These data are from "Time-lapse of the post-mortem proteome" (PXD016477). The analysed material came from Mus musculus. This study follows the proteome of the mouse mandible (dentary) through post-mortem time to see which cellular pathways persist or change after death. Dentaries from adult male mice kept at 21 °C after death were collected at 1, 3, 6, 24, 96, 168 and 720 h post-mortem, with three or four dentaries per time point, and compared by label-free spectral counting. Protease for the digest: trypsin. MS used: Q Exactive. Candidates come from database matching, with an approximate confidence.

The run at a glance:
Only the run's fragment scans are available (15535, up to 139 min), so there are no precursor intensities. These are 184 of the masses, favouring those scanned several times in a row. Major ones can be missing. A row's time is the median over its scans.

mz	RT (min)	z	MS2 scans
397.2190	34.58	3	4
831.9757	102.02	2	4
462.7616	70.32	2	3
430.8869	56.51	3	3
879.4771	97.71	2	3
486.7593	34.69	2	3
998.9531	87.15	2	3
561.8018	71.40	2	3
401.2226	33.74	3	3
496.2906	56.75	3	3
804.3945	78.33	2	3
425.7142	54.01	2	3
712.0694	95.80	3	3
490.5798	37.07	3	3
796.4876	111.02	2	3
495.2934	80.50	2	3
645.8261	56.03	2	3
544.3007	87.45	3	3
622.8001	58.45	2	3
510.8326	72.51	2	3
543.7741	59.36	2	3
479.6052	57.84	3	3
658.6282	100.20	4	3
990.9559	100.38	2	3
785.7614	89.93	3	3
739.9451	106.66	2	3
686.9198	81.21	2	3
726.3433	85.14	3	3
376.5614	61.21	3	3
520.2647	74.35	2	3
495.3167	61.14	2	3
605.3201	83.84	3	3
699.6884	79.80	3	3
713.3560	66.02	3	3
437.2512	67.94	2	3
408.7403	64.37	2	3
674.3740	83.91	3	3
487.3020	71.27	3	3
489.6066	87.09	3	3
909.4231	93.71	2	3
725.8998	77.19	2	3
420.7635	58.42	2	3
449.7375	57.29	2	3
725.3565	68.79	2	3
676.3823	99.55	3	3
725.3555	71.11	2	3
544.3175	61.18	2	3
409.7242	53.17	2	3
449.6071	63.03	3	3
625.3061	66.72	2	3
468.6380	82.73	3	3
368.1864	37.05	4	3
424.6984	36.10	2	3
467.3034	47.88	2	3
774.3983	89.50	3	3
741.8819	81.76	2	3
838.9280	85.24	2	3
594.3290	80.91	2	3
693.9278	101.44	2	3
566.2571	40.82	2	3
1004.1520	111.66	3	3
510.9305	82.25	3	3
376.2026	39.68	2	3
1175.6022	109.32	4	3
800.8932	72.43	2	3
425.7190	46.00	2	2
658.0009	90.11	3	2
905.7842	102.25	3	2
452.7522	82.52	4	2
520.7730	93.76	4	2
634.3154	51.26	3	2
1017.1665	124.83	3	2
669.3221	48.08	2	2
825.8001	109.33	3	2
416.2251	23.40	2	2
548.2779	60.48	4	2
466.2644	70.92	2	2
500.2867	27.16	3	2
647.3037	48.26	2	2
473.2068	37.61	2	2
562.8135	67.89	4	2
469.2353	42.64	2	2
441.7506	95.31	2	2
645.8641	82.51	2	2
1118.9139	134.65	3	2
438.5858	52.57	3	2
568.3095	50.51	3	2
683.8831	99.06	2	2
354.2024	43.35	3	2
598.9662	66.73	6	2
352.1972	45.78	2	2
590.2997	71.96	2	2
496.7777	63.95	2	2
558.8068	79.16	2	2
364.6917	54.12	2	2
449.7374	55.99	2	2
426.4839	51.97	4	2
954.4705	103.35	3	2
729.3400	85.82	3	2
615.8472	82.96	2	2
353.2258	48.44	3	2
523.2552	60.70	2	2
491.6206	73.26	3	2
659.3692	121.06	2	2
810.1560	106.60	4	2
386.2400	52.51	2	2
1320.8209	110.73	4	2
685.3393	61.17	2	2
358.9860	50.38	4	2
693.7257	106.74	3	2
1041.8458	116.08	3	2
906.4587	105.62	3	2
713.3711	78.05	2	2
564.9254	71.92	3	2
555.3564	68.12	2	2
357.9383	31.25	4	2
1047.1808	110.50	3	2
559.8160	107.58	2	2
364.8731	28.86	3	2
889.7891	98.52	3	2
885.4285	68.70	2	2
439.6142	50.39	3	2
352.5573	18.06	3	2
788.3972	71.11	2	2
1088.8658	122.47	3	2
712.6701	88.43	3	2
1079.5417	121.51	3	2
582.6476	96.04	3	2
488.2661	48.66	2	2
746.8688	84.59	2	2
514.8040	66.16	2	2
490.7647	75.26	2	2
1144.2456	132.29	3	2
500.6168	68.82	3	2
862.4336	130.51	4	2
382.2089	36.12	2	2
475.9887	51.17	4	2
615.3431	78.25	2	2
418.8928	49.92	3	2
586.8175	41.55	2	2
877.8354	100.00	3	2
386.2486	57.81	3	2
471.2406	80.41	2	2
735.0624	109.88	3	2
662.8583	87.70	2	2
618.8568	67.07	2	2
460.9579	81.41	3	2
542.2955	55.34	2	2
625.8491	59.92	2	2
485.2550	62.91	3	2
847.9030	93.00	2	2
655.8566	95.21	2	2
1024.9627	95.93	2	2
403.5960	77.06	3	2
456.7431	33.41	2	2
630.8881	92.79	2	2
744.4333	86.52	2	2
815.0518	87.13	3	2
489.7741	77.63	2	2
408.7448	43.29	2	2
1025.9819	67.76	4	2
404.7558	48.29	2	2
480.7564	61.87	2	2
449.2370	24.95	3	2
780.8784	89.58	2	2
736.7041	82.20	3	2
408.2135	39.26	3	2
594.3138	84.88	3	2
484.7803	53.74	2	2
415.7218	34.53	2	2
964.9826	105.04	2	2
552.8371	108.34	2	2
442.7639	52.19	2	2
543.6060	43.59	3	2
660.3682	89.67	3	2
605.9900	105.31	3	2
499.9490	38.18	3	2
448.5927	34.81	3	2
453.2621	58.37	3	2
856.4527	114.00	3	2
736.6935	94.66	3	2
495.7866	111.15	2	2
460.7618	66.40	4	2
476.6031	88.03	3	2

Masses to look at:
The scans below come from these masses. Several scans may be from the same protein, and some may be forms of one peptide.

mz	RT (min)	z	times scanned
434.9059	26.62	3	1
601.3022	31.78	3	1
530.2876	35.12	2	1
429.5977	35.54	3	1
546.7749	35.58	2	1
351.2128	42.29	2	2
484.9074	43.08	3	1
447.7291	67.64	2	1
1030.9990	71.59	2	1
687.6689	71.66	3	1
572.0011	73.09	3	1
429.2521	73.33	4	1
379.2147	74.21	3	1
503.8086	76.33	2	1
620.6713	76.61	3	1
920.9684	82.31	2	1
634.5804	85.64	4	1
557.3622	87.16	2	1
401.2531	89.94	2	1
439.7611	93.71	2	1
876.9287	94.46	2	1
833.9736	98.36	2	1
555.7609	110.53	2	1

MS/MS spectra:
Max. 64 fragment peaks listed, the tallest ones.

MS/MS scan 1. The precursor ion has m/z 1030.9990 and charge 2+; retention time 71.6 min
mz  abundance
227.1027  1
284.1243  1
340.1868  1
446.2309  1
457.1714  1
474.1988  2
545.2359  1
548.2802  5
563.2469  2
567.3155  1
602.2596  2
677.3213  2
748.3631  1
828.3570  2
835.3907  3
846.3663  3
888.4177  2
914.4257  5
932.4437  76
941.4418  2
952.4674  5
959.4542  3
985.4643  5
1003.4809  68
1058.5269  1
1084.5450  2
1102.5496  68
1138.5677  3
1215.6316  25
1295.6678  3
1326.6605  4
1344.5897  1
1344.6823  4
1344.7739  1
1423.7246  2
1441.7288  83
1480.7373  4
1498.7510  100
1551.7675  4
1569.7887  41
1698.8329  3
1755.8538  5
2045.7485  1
Marked peaks: 548.28 (y6), 677.32 (y7 +E), 748.36 (y8 +A), 835.39 (y9 +S), 932.44 (y10 +P), 1003.48 (y11 +A), 1102.55 (y12 +V), 1215.63 (y13 +I), 1344.68 (y14 +E), 1441.73 (y15 +P), 1498.75 (y16 +G), 1569.79 (y17 +A), 1698.83 (y18 +E), 1755.85 (y19 +G), 563.25 (b6), 846.37 (b9 +GPE), 959.45 (b10 +I), 914.43 (y10-H2O), 985.46 (y11-H2O), 1084.55 (y12-H2O), 1326.66 (y14-H2O), 1423.72 (y15-H2O), 1480.74 (y16-H2O), 1551.77 (y17-H2O), 474.20 (b5-H2O), 545.24 (b6-H2O), 602.26 (b7-H2O), 828.36 (b9-H2O), 941.44 (b10-H2O), 227.10 (PE internal), 284.12 (GPE internal), 340.19 (PEI internal)
Likeliest peptide: ASFGEAGPEIVAPSAEGTAGSR
Reliability: 0.99
Protein: Periaxin (Prx, O55103)

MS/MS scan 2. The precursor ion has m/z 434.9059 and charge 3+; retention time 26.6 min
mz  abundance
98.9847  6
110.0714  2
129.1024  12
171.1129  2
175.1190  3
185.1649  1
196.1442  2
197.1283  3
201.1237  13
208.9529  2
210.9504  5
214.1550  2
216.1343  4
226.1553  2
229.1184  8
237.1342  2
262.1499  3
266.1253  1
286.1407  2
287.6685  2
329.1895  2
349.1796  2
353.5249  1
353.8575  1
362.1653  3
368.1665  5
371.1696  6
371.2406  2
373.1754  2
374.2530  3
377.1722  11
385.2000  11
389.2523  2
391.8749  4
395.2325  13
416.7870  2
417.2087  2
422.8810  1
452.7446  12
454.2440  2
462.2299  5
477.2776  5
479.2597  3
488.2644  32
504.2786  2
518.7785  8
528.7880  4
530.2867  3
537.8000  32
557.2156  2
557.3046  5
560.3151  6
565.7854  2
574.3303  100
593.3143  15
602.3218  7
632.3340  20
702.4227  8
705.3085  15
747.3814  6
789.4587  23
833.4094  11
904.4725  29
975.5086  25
Marked peaks: 175.12 (y1 +R), 262.15 (y2 +S), 349.18 (y3 +S), 477.28 (y4 +K), 574.33 (y5 +P), 287.67 (y5++), 702.42 (y6 +K), 789.46 (y7 +S), 395.23 (y7++), 904.47 (y8 +D), 452.74 (y8++), 975.51 (y9 +A), 488.26 (y9++), 537.80 (y10++ +V), 602.32 (y11++ +E), 229.12 (b2 +VE), 557.30 (y5-NH3), 479.26 (y9-H2O++), 528.79 (y10-H2O++), 593.31 (y11-H2O++), 201.12 (a2), 171.11 (VA internal), 216.13 (SK internal), 226.16 (KP internal), 286.14 (VAD internal)
Likeliest peptide: VEVADSKPKSSR
Reliability: 0.99
Protein: Periaxin (Prx, O55103)

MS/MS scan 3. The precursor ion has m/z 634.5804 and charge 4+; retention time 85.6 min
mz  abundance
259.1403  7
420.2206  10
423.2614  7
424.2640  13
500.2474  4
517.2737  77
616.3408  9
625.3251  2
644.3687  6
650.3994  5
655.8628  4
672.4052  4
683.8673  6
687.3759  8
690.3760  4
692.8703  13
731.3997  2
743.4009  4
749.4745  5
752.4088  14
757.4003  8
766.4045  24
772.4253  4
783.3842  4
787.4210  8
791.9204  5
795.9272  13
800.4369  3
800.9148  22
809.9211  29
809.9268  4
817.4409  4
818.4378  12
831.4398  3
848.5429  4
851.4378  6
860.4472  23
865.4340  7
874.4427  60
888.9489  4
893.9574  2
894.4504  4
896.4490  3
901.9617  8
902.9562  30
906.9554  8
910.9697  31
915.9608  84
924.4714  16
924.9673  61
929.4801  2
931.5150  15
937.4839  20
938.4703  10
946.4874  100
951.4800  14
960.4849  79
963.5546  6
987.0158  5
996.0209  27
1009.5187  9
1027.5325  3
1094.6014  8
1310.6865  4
Marked peaks: 420.22 (y4), 517.27 (y5 +P), 259.14 (y5++), 616.34 (y6 +V), 687.38 (y7 +A), 692.87 (b13++), 766.40 (b14++ +F), 809.92 (b15++ +S), 874.44 (b16++ +E), 924.97 (b17++ +T), 960.48 (b18++ +A), 500.25 (y5-NH3), 1027.53 (b9-NH3), 1310.69 (b12-NH3), 683.87 (b13-H2O++), 757.40 (b14-H2O++), 800.91 (b15-H2O++), 865.43 (b16-H2O++), 915.96 (b17-H2O++), 951.48 (b18-H2O++)
Likeliest peptide: EEGGFRVRLPSVGFSETAVPGSTR
Reliability: 0.90
Protein: Periaxin (Prx, O55103)

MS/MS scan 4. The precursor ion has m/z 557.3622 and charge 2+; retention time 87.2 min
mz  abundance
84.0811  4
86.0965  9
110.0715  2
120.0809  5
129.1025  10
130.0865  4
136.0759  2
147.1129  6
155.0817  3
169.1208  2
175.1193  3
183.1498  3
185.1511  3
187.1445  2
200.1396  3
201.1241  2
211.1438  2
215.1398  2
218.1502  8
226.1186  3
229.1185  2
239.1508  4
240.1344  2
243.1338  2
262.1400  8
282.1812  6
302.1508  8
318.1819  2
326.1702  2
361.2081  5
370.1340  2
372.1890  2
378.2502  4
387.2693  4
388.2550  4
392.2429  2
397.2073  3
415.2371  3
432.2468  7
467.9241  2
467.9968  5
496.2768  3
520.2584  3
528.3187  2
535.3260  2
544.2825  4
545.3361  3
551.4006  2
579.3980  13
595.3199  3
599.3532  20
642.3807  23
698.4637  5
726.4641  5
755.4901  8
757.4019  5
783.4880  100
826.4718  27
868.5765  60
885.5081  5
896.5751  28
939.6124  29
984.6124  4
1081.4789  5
Marked peaks: 147.11 (y1 +K), 218.15 (y2 +A), 388.26 (y4 +GL), 535.33 (y5 +F), 579.40 (b5), 726.46 (b6 +F), 783.49 (b7 +G), 392.24 (b7++), 896.58 (b8 +L), 129.10 (y1-H2O), 130.09 (y1-NH3), 200.14 (y2-H2O), 201.12 (y2-NH3), 239.15 (b2-NH3), 551.40 (a5), 755.49 (a7), 868.58 (a8), 318.18 (LFG internal), 415.24 (PLFG internal), 528.32 (PLFGL internal), 599.35 (PLFGLA internal), 84.08 (Imm-K-NH3), 86.10 (Imm-L/I), 120.08 (Imm-F)
Likeliest peptide: VRLPLFGLAK
Reliability: 0.98
Protein: Periaxin (Prx, O55103)

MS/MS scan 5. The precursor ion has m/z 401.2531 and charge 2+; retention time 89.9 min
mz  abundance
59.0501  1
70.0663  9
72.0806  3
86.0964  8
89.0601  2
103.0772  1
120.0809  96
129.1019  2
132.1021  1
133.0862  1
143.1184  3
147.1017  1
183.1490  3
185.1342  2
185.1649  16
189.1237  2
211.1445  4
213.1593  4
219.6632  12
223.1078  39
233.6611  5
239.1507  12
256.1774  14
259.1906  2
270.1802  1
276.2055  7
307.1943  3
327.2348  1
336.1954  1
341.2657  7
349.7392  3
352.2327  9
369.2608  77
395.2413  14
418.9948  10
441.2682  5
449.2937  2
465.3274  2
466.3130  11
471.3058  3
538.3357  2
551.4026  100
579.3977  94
Marked peaks: 223.11 (y2 +FG), 336.20 (y3 +L), 256.18 (b2 +VR), 369.26 (b3 +L), 466.31 (b4 +P), 233.66 (b4++), 579.40 (b5 +L), 239.15 (b2-NH3), 352.23 (b3-NH3), 341.27 (a3), 551.40 (a5), 183.15 (LP-CO internal), 211.14 (LP internal), 70.07 (Imm-P), 72.08 (Imm-V), 86.10 (Imm-L/I), 120.08 (Imm-F)
Likeliest peptide: VRLPLFG
Reliability: 0.80
Protein: Periaxin (Prx, O55103), if the peptide is right

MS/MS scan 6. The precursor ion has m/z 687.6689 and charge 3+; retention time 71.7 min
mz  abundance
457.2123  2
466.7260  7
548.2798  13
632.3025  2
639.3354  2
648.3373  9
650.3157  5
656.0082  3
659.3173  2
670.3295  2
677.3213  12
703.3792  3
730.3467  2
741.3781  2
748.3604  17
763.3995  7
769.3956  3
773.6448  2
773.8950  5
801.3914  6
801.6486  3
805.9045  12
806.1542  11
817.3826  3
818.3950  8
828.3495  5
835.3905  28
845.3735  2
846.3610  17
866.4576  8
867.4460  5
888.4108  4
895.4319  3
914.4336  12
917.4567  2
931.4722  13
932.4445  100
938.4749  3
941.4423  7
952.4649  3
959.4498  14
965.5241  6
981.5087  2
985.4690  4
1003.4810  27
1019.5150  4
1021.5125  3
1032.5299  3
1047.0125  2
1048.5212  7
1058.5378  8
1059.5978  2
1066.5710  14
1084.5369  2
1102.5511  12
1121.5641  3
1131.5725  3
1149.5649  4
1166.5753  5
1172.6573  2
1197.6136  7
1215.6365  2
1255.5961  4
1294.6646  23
The same neutral mass as scan 1, at another charge and at about the same time. The peaks in common include that scan's y6, y7, y8, y9, y10, y11, y12 and y13.
Marked peaks: 548.28 (y6), 677.32 (y7 +E), 748.36 (y8 +A), 835.39 (y9 +S), 932.44 (y10 +P), 466.73 (y10++), 1003.48 (y11 +A), 1102.55 (y12 +V), 1215.64 (y13 +I), 846.36 (b9), 959.45 (b10 +I), 659.32 (y7-H2O), 730.35 (y8-H2O), 817.38 (y9-H2O), 914.43 (y10-H2O), 985.47 (y11-H2O), 1084.54 (y12-H2O), 1197.61 (y13-H2O), 828.35 (b9-H2O), 941.44 (b10-H2O)
Likeliest peptide: ASFGEAGPEIVAPSAEGTAGSR
Reliability: 0.90
Protein: Periaxin (Prx, O55103)

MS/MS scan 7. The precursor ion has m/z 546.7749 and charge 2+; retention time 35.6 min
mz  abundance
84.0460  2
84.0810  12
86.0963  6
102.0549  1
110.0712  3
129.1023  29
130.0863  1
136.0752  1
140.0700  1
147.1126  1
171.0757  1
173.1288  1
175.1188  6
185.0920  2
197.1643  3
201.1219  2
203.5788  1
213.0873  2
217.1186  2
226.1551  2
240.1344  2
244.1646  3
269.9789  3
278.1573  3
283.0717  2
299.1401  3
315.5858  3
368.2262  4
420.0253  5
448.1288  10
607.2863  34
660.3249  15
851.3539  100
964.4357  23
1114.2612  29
Marked peaks: 175.12 (y1 +R), 607.29 (y5), 851.35 (y7 +ED), 964.44 (y8 +I), 84.08 (Imm-K-NH3), 86.10 (Imm-L/I), 102.05 (Imm-E)
Likeliest peptide: KIEDNGNFR
Reliability: 0.95
Protein: Major urinary protein 11 (Mup11, P04938) (or a close relative)

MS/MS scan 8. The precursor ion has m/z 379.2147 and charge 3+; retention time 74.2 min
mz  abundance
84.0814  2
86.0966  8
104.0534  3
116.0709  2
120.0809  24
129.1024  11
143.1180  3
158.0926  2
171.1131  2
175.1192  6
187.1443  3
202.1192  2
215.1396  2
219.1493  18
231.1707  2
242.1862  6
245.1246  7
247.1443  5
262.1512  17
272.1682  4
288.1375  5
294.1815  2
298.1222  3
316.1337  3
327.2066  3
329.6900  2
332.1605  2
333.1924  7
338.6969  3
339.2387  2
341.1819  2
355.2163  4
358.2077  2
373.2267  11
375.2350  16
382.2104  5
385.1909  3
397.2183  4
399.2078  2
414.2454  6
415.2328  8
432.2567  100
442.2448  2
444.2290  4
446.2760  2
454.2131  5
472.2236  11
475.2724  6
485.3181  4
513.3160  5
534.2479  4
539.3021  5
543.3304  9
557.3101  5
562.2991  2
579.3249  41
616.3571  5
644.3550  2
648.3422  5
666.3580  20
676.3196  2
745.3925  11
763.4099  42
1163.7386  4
Marked peaks: 175.12 (y1 +R), 262.15 (y2 +S), 375.24 (y3 +L), 432.26 (y4 +G), 579.32 (y5 +F), 666.36 (y6 +S), 763.41 (y7 +P), 382.21 (y7++), 242.19 (b2 +LK), 373.23 (b3 +M), 557.31 (b5 +PS), 158.09 (y1-NH3), 245.12 (y2-NH3), 358.21 (y3-NH3), 414.25 (y4-H2O), 415.23 (y4-NH3), 562.30 (y5-NH3), 648.34 (y6-H2O), 745.39 (y7-H2O), 355.22 (b3-H2O), 539.30 (b5-H2O), 143.12 (GL-CO internal), 171.11 (GL internal), 298.12 (MPS-H2O internal), 316.13 (MPS internal), 332.16 (PSF internal), 444.23 (KMPS internal), 84.08 (Imm-K-NH3), 86.10 (Imm-L/I), 104.05 (Imm-M), 120.08 (Imm-F)
Likeliest peptide: LKMPSFGLSR
Reliability: 0.99
Protein: Periaxin (Prx, O55103)

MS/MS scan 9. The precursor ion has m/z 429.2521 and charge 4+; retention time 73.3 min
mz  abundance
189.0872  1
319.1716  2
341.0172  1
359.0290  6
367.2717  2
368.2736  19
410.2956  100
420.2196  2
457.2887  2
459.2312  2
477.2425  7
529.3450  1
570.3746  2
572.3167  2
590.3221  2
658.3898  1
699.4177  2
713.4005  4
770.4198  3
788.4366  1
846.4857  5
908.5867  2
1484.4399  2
Marked peaks: 319.17 (y3 +GSR), 420.22 (y4 +T), 477.24 (y5 +G), 590.32 (y6 +L), 788.44 (y8 +PT), 459.23 (y5-H2O), 572.32 (y6-H2O), 770.42 (y8-H2O), 189.09 (a2)
Likeliest peptide: SEGGIKLKLPTLGTGSR
Reliability: 0.90
Protein: Periaxin (Prx, O55103)

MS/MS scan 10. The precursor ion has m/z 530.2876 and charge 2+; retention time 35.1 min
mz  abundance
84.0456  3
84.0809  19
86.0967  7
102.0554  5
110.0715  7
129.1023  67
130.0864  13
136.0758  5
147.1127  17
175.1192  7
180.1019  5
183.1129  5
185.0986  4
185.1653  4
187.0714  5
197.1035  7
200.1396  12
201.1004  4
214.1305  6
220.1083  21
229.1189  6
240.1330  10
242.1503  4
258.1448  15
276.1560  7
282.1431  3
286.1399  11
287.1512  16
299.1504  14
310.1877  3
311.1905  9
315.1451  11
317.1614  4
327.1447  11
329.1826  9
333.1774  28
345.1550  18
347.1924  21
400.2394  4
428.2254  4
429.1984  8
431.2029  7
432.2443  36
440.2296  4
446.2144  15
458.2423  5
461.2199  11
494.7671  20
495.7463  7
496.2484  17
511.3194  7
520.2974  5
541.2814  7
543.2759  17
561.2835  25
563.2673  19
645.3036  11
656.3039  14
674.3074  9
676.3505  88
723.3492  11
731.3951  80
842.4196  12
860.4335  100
Marked peaks: 147.11 (y1 +K), 276.16 (y2 +E), 333.18 (y3 +G), 432.24 (y4 +V), 561.28 (y5 +E), 731.40 (y7 +GI), 860.43 (y8 +E), 494.77 (y9++ +K), 200.14 (b2 +AK), 329.18 (b3 +E), 129.10 (y1-H2O), 130.09 (y1-NH3), 258.14 (y2-H2O), 543.28 (y5-H2O), 842.42 (y8-H2O), 183.11 (b2-NH3), 187.07 (EG internal), 229.12 (EV internal), 286.14 (EVG internal), 429.20 (EGIE internal), 84.05 (Imm-E-H2O), 84.08 (Imm-K-NH3), 86.10 (Imm-L/I), 102.06 (Imm-E)
Likeliest peptide: AKEGIEVGEK
Reliability: 0.99
Protein: Periaxin (Prx, O55103)

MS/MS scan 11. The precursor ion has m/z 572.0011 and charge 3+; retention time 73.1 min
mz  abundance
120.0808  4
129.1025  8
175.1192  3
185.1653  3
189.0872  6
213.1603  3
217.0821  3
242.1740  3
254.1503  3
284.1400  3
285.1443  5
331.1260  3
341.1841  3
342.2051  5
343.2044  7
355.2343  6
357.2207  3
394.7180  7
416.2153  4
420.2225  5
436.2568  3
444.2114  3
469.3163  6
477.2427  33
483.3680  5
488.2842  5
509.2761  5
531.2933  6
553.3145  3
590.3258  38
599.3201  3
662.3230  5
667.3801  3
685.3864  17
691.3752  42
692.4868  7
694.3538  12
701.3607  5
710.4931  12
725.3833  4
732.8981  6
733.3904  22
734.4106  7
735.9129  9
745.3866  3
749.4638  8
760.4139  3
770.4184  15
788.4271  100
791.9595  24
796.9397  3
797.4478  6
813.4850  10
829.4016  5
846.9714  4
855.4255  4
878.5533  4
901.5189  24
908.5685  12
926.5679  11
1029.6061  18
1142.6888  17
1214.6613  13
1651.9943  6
Same neutral mass as scan 9, in a different charge state and at about the same time. The peaks in common include scan 9's y4, y5, y6 and y8.
Marked peaks: 175.12 (y1 +R), 420.22 (y4 +TGS), 477.24 (y5 +G), 590.33 (y6 +L), 691.38 (y7 +T), 788.43 (y8 +P), 394.72 (y8++), 901.52 (y9 +L), 1029.61 (y10 +K), 1142.69 (y11 +L), 749.46 (y15++), 217.08 (b2 +SE), 331.13 (b4 +GG), 444.21 (b5 +I), 685.39 (b7 +KL), 813.49 (b8 +K), 926.57 (b9 +L), 770.42 (y8-H2O), 667.38 (b7-H2O), 908.57 (b9-H2O), 189.09 (a2), 416.22 (a5), 483.37 (IKLK internal)
Likeliest peptide: SEGGIKLKLPTLGTGSR
Reliability: 0.99
Protein: Periaxin (Prx, O55103)

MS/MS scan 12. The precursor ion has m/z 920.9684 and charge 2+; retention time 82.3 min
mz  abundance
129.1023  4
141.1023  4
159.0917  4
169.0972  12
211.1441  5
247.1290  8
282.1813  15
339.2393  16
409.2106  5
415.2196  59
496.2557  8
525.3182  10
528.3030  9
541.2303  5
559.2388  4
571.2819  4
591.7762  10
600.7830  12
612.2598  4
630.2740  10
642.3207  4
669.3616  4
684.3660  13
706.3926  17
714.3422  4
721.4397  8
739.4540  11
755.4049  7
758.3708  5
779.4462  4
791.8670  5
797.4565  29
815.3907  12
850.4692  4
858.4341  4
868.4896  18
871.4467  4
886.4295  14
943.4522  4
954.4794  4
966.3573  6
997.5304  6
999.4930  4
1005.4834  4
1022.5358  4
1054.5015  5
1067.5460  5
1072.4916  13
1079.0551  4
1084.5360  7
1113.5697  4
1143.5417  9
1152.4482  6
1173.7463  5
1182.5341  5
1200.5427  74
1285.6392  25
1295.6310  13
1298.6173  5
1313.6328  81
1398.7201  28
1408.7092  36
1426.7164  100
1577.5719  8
Marked peaks: 247.13 (y2 +LD), 415.22 (y4 +PA), 528.30 (y5 +L), 559.24 (b6), 630.27 (b7 +A), 758.37 (b8 +K), 815.39 (b9 +G), 886.43 (b10 +A), 943.45 (b11 +G), 1072.49 (b12 +E), 1143.54 (b13 +A), 1200.54 (b14 +G), 600.78 (b14++), 1313.63 (b15 +L), 1426.72 (b16 +L), 541.23 (b6-H2O), 612.26 (b7-H2O), 1182.53 (b14-H2O), 591.78 (b14-H2O++), 1295.63 (b15-H2O), 1408.71 (b16-H2O), 858.43 (a10), 1285.64 (a15), 1398.72 (a16), 141.10 (PA-CO internal), 169.10 (PA internal), 211.14 (LP internal), 282.18 (LPA internal)
Likeliest peptide: AGTEAEAKGAGEAGLLPALD
Reliability: 0.99
Protein: Periaxin (Prx, O55103)

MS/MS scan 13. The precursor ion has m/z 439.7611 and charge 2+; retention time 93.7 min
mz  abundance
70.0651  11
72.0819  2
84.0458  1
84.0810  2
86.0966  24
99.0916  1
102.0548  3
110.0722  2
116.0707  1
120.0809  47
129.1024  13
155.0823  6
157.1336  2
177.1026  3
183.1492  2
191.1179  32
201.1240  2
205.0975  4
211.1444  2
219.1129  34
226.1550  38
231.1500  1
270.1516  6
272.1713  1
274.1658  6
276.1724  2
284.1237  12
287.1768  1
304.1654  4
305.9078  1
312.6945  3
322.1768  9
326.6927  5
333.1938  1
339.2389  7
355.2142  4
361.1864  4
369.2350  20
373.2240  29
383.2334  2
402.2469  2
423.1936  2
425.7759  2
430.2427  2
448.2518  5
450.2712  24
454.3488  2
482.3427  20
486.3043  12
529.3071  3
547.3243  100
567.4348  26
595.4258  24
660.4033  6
Marked peaks: 322.18 (y3 +FGV), 450.27 (y4 +K), 547.32 (y5 +P), 274.17 (y5++), 660.40 (y6 +L), 219.11 (b2 +FA), 304.17 (y3-H2O), 191.12 (a2), 177.10 (FG-CO internal), 183.15 (LP-CO internal), 205.10 (FG internal), 211.14 (LP internal), 226.16 (PK internal), 276.17 (KF internal), 333.19 (KFG internal), 339.24 (LPK internal), 373.22 (PKF internal), 430.24 (PKFG internal), 486.30 (LPKF internal), 70.07 (Imm-P), 72.08 (Imm-V), 84.08 (Imm-K-NH3), 86.10 (Imm-L/I), 120.08 (Imm-F)
Likeliest peptide: FALPKFGV
Reliability: 0.95
Protein: Periaxin (Prx, O55103)

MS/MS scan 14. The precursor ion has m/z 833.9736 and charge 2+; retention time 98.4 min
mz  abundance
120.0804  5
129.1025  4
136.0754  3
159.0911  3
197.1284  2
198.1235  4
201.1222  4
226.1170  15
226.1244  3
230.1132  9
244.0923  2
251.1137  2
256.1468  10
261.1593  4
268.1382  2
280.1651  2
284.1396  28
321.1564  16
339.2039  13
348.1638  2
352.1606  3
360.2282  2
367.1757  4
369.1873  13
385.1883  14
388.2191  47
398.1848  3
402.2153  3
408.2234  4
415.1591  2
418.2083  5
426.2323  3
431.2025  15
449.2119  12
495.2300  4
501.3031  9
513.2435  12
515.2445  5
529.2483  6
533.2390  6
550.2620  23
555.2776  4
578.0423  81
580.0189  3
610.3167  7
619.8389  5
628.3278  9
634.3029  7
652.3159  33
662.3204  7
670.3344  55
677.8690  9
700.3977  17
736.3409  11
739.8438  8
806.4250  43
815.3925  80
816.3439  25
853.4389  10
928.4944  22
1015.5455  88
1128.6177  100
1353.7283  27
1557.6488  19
Marked peaks: 388.22 (y4), 501.30 (y5 +L), 700.40 (y7 +AQ), 408.22 (y8++ +D), 928.49 (y9 +L), 1015.55 (y10 +S), 1128.62 (y11 +L), 1353.73 (y13 +PQ), 201.12 (b2 +LS), 129.10 (y1-H2O), 619.84 (y12-H2O++), 339.20 (IPQ internal), 426.23 (SIPQ internal)
Likeliest peptide: LSIPQLSLDAQLPSGK
Reliability: 0.99
Protein: Periaxin (Prx, O55103)

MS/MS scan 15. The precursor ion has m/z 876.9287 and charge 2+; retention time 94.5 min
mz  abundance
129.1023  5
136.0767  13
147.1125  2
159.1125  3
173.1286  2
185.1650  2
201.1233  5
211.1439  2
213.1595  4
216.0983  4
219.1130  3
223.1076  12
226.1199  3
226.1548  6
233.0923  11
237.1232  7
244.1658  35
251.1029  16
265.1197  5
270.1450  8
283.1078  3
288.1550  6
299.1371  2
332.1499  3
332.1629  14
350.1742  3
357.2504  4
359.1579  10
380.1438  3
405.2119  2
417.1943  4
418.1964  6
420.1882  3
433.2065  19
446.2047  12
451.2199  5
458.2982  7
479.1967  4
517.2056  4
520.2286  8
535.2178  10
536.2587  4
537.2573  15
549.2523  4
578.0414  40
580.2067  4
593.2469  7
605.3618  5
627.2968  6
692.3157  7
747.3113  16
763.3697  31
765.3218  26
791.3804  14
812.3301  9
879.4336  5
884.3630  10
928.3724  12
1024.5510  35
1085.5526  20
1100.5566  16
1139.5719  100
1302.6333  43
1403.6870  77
Marked peaks: 147.11 (y1 +K), 244.17 (y2 +P), 357.25 (y3 +I), 458.30 (y4 +T), 605.36 (y5 +F), 1024.55 (y9), 1139.57 (y10 +D), 1302.63 (y11 +Y), 1403.69 (y12 +T), 251.10 (b2 +YS), 350.17 (b3 +V), 451.22 (b4 +T), 129.10 (y1-H2O), 226.15 (y2-H2O), 233.09 (b2-H2O), 332.16 (b3-H2O), 433.21 (b4-H2O), 223.11 (a2), 173.13 (VT-CO internal), 201.12 (VT internal), 211.14 (IP internal), 216.10 (NT internal), 237.12 (TY-CO internal), 265.12 (TY internal), 270.15 (SVT-H2O internal), 288.16 (SVT internal), 380.14 (TYD internal), 420.19 (GFNT internal), 136.08 (Imm-Y)
Likeliest peptide: YSVTYDGFNTFTIPK
Reliability: 0.99
Protein: Major urinary protein 11 (Mup11, P04938) (or a close relative)

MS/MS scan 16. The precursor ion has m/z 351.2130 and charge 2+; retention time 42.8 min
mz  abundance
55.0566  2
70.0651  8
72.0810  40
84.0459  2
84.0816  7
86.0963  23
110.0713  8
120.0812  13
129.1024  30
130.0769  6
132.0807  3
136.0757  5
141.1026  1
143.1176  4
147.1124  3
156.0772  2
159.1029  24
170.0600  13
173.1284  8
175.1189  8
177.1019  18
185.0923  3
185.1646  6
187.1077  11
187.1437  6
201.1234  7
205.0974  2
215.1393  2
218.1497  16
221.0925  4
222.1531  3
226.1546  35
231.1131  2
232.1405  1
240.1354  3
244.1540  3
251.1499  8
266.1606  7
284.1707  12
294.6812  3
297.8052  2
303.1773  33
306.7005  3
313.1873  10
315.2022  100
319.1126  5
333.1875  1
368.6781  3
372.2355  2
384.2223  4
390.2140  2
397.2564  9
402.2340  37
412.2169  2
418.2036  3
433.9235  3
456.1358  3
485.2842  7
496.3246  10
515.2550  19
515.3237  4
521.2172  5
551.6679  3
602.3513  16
Marked peaks: 218.15 (y2 +KA), 315.20 (y3 +P), 402.23 (y4 +S), 515.32 (y5 +L), 602.35 (y6 +S), 187.11 (b2 +VS), 201.12 (y2-NH3), 384.22 (y4-H2O), 185.09 (SP internal), 226.15 (PK internal), 313.19 (SPK internal), 70.07 (Imm-P), 72.08 (Imm-V), 84.08 (Imm-K-NH3), 86.10 (Imm-L/I)
Likeliest peptide: VSLSPKA
Reliability: 0.99
Protein: Periaxin (Prx, O55103)

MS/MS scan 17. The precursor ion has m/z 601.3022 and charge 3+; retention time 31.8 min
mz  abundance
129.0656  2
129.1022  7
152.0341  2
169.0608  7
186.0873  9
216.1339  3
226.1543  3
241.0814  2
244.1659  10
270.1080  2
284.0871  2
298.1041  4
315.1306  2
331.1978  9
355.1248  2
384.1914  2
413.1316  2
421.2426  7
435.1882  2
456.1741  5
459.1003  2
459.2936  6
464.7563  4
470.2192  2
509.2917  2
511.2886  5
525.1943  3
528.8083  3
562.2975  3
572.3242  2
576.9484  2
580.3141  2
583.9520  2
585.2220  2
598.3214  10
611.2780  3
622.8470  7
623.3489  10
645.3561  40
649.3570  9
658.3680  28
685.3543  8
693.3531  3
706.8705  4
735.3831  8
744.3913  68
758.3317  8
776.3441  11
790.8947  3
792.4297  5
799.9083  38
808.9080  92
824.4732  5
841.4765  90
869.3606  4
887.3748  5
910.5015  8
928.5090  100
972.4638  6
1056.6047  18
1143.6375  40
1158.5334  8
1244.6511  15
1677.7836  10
Marked peaks: 244.17 (y2 +PK), 331.20 (y3 +S), 459.29 (y4 +K), 645.36 (y6 +GE), 841.48 (y8 +PV), 421.24 (y8++), 928.51 (y9 +S), 464.76 (y9++), 1056.60 (y10 +K), 528.81 (y10++), 1143.64 (y11 +S), 572.32 (y11++), 622.85 (y12++ +T), 658.37 (y13++ +A), 744.39 (y15++ +GD), 808.91 (y16++ +E), 186.09 (b2 +GQ), 315.13 (b3 +E), 129.10 (y1-H2O), 226.15 (y2-H2O), 910.50 (y9-H2O), 649.36 (y13-H2O++), 706.87 (y14-H2O++), 735.38 (y15-H2O++), 799.91 (y16-H2O++), 169.06 (b2-NH3), 298.10 (b3-NH3), 355.12 (b4-NH3), 216.13 (SK internal), 511.29 (PVGEK internal), 598.32 (PVGEKS internal)
Likeliest peptide: GQEGDATSKSPVGEKSPK
Reliability: 0.99
Protein: Periaxin (Prx, O55103)

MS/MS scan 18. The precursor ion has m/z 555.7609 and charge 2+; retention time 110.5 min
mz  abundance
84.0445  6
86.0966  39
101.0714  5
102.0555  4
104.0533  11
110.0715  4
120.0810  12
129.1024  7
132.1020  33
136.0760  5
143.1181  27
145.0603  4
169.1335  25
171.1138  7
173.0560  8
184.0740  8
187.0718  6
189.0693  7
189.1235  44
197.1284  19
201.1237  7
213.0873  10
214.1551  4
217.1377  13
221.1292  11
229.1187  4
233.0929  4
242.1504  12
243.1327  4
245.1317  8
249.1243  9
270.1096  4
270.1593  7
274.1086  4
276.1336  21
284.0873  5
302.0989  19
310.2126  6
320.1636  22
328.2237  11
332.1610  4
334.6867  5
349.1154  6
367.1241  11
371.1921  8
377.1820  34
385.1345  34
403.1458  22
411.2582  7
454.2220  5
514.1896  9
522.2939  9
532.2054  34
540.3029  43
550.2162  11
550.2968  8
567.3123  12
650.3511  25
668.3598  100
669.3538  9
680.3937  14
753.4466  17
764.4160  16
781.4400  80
Marked peaks: 132.10 (y1 +L), 189.12 (y2 +G), 320.16 (y3 +M), 173.06 (b2 +DG), 302.10 (b3 +E), 403.15 (b4 +T), 550.22 (b5 +F), 171.11 (y2-H2O), 284.09 (b3-H2O), 385.13 (b4-H2O), 532.21 (b5-H2O), 145.06 (a2), 377.18 (TFQ internal), 84.04 (Imm-E-H2O), 86.10 (Imm-L/I), 101.07 (Imm-Q), 102.06 (Imm-E), 104.05 (Imm-M), 120.08 (Imm-F)
Likeliest peptide: DGETFQLMGL
Reliability: 0.99
Protein: Major urinary protein 11 (Mup11, P04938) (or a close relative)

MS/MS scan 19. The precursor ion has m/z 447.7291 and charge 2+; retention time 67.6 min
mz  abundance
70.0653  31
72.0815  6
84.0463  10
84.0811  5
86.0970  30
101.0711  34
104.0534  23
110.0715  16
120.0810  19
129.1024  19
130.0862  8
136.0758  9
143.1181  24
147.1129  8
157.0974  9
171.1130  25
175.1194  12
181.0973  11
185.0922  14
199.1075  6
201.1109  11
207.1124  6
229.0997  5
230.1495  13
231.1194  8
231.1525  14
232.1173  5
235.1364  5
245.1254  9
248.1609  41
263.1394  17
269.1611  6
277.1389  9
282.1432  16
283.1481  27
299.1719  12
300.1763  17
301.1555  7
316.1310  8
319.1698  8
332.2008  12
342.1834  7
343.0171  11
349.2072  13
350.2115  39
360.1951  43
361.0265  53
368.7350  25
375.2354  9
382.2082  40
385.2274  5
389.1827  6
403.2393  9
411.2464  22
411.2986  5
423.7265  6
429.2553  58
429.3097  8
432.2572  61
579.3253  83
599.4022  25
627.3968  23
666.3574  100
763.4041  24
Against scan 8, the neutral mass is about 241.18 Da lighter. The peaks in common include that scan's y1, y3, y4, y5, y6, y7 and y7++. Moved by the same mass: scan 8's b5 to 316.13 (b3 here).
Marked peaks: 175.12 (y1 +R), 375.24 (y3 +LS), 432.26 (y4 +G), 579.33 (y5 +F), 666.36 (y6 +S), 763.40 (y7 +P), 382.21 (y7++), 229.10 (b2 +MP), 316.13 (b3 +S), 245.13 (y2-NH3), 389.18 (PSFG internal), 70.07 (Imm-P), 86.10 (Imm-L/I), 104.05 (Imm-M), 120.08 (Imm-F)
Likeliest peptide: MPSFGLSR
Reliability: 0.99
Protein: Periaxin (Prx, O55103)

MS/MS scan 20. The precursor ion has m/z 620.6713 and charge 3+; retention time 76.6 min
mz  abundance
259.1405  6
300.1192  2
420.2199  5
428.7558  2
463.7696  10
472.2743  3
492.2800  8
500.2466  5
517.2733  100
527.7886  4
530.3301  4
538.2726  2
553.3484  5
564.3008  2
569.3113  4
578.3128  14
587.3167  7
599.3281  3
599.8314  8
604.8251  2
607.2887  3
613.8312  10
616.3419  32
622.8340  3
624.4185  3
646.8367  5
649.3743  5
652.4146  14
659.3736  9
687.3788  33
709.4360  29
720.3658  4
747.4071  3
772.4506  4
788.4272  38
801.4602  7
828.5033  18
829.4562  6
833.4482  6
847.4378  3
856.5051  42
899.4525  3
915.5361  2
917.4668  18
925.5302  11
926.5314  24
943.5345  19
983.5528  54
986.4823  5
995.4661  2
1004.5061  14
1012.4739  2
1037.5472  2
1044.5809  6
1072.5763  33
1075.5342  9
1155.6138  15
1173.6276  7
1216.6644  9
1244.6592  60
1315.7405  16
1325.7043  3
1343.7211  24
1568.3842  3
Against scan 3, the neutral mass is about 675.30 Da lighter. Recurring here: that scan's y4, y5, y5++, y6 and y7. Shifted by that mass, divided by the ion's charge: that scan's b14++ to 428.76 (b8++ here), b15++ to 472.27 (b9++ here), b17++ to 587.32 (b11++ here), b18++ to 622.83 (b12++ here).
Marked peaks: 420.22 (y4), 517.27 (y5 +P), 259.14 (y5++), 616.34 (y6 +V), 687.38 (y7 +A), 788.43 (y8 +T), 917.47 (y9 +E), 1004.51 (y10 +S), 553.35 (b5), 652.41 (b6 +V), 709.44 (b7 +G), 856.51 (b8 +F), 428.76 (b8++), 943.53 (b9 +S), 472.27 (b9++), 1072.58 (b10 +E), 1173.63 (b11 +T), 587.32 (b11++), 1244.66 (b12 +A), 622.83 (b12++), 1343.72 (b13 +V), 500.25 (y5-NH3), 899.45 (y9-H2O), 986.48 (y10-H2O), 925.53 (b9-H2O), 527.79 (b10-H2O++), 1155.61 (b11-H2O), 578.31 (b11-H2O++), 613.83 (b12-H2O++), 624.42 (a6), 915.54 (a9), 1044.58 (a10), 1216.66 (a12), 1315.74 (a13)
Likeliest peptide: VRLPSVGFSETAVPGSTR
Reliability: 0.99
Protein: Periaxin (Prx, O55103)
Probable co-eluting peptide: AWGPGLEGGIVGK, charge 2, m/z 620.84; its peaks: 530.33 (y6), 659.37 (y7), 926.53 (y10), 983.55 (y11), 1037.55 (b11)

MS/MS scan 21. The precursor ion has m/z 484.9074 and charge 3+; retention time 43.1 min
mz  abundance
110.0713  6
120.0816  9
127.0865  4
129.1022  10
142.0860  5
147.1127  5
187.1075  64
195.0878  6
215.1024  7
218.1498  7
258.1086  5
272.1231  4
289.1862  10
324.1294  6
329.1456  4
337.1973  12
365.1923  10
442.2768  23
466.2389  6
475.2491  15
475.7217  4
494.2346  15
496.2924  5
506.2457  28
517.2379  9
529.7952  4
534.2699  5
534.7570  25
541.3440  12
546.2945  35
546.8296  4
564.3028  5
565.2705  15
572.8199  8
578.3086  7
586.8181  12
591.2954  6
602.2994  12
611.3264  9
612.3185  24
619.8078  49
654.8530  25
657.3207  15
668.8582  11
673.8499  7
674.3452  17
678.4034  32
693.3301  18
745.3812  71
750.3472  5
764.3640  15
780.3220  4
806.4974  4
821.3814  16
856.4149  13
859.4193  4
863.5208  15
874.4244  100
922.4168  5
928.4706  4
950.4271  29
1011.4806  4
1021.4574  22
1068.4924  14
Marked peaks: 147.11 (y1 +K), 218.15 (y2 +A), 289.19 (y3 +A), 475.25 (y5 +GE), 674.35 (y7 +QA), 745.38 (y8 +A), 874.42 (y9 +E), 1011.48 (y10 +H), 506.25 (y10++), 1068.49 (y11 +G), 534.76 (y11++), 591.30 (y12++ +L), 619.81 (y13++ +G), 215.10 (b2 +DV), 272.12 (b3 +G), 129.10 (y1-H2O), 657.32 (y7-NH3), 856.41 (y9-H2O), 187.11 (a2), 195.09 (GH internal), 258.11 (AGE internal), 324.13 (GHE internal), 329.15 (EAQ internal), 365.19 (GLGH internal), 110.07 (Imm-H)
Likeliest peptide: DVGLGHEAQAGEAAK
Reliability: 0.99
Protein: Periaxin (Prx, O55103)

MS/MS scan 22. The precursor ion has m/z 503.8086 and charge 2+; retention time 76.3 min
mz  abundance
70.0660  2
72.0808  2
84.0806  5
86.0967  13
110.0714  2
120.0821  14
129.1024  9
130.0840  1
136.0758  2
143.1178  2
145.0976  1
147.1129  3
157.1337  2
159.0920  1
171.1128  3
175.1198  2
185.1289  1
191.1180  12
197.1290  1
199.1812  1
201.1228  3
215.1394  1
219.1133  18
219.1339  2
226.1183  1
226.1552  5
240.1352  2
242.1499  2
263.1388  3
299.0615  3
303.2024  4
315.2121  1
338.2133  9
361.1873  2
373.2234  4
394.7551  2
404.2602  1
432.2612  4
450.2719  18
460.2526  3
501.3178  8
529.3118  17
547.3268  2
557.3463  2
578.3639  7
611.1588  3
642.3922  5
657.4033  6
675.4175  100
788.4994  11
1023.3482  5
Against scan 13, the neutral mass is about 128.10 Da heavier. Shared peaks include scan 13's b2. Moved by the same mass, divided by the ion's charge: scan 13's y3 to 450.27 (y4 here), y4 to 578.36 (y5 here), y5 to 675.42 (y6 here), y5++ to 338.21 (y6++ here), y6 to 788.50 (y7 here).
Marked peaks: 147.11 (y1 +K), 303.20 (y3 +GV), 450.27 (y4 +F), 578.36 (y5 +K), 675.42 (y6 +P), 338.21 (y6++), 788.50 (y7 +L), 394.76 (y7++), 219.11 (b2 +FA), 557.35 (b5 +LPK), 129.10 (y1-H2O), 130.08 (y1-NH3), 432.26 (y4-H2O), 191.12 (a2), 157.13 (AL-CO internal), 185.13 (AL internal), 226.16 (PK internal), 373.22 (PKF internal), 529.31 (PKFGV internal), 70.07 (Imm-P), 72.08 (Imm-V), 84.08 (Imm-K-NH3), 86.10 (Imm-L/I), 120.08 (Imm-F)
Likeliest peptide: FALPKFGVK
Reliability: 0.99
Protein: Periaxin (Prx, O55103)

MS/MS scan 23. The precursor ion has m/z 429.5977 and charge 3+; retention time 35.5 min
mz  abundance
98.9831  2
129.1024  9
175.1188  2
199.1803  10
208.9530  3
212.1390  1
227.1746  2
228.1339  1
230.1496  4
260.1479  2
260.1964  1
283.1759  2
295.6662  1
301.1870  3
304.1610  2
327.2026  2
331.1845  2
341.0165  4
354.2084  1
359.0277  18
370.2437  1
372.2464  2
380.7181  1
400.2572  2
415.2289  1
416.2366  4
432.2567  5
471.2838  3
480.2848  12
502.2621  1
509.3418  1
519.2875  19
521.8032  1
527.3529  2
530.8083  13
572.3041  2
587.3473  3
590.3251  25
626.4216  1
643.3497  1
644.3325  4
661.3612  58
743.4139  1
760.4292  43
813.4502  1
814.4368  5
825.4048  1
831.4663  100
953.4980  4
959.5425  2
Marked peaks: 260.20 (y2 +IK), 831.47 (b7), 416.24 (b7++), 129.10 (y1-H2O), 813.45 (b7-H2O), 814.44 (b7-NH3)
Likeliest peptide: TIKIM(ox)EVPVIK
Reliability: 0.35
Protein: Protein ECT2 (Ect2, Q07139), if the peptide is right

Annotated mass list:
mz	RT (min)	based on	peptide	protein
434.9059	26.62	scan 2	VEVADSKPKSSR	Prx
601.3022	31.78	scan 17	GQEGDATSKSPVGEKSPK	Prx
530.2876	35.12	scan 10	AKEGIEVGEK	Prx
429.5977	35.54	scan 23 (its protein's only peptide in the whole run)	TIKIM(ox)EVPVIK (only a guess)	Ect2, if the peptide is right (rests on one peptide)
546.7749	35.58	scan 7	KIEDNGNFR	Mup11 (or a close relative)
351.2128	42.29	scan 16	VSLSPKA	Prx
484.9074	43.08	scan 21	DVGLGHEAQAGEAAK	Prx
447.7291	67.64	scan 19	MPSFGLSR	Prx
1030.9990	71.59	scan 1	ASFGEAGPEIVAPSAEGTAGSR	Prx
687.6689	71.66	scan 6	ASFGEAGPEIVAPSAEGTAGSR	Prx
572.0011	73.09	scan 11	SEGGIKLKLPTLGTGSR	Prx
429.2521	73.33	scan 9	SEGGIKLKLPTLGTGSR	Prx
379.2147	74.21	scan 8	LKMPSFGLSR	Prx
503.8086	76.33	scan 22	FALPKFGVK	Prx
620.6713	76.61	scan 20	VRLPSVGFSETAVPGSTR	Prx
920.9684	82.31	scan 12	AGTEAEAKGAGEAGLLPALD	Prx
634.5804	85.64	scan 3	EEGGFRVRLPSVGFSETAVPGSTR	Prx
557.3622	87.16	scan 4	VRLPLFGLAK	Prx
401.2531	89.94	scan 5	VRLPLFG (uncertain)	Prx, if the peptide is right
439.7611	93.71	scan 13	FALPKFGV	Prx
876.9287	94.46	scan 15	YSVTYDGFNTFTIPK	Mup11 (or a close relative)
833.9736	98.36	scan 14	LSIPQLSLDAQLPSGK	Prx
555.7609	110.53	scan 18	DGETFQLMGL	Mup11 (or a close relative)

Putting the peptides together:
- Scans 1, 2, 3, 4, 6, 8, 9, 10, 11, 12, 13, 14, 16, 17, 19, 20, 21 and 22: 16 peptides of Periaxin (Prx, O55103). These scans cover residues 919-975, 1007-1016, 1099-1120, 1160-1191, 1240-1259, 1322-1339, 1345-1351 and 1359-1382 of its 1391 residues. Scan 5 may belong here too.
- Scans 7, 15 and 18: 3 peptides of Major urinary protein 11 (Mup11, P04938). These scans cover residues 50-58, 99-113 and 129-138 of its 181 residues. Each could also come from a close relative.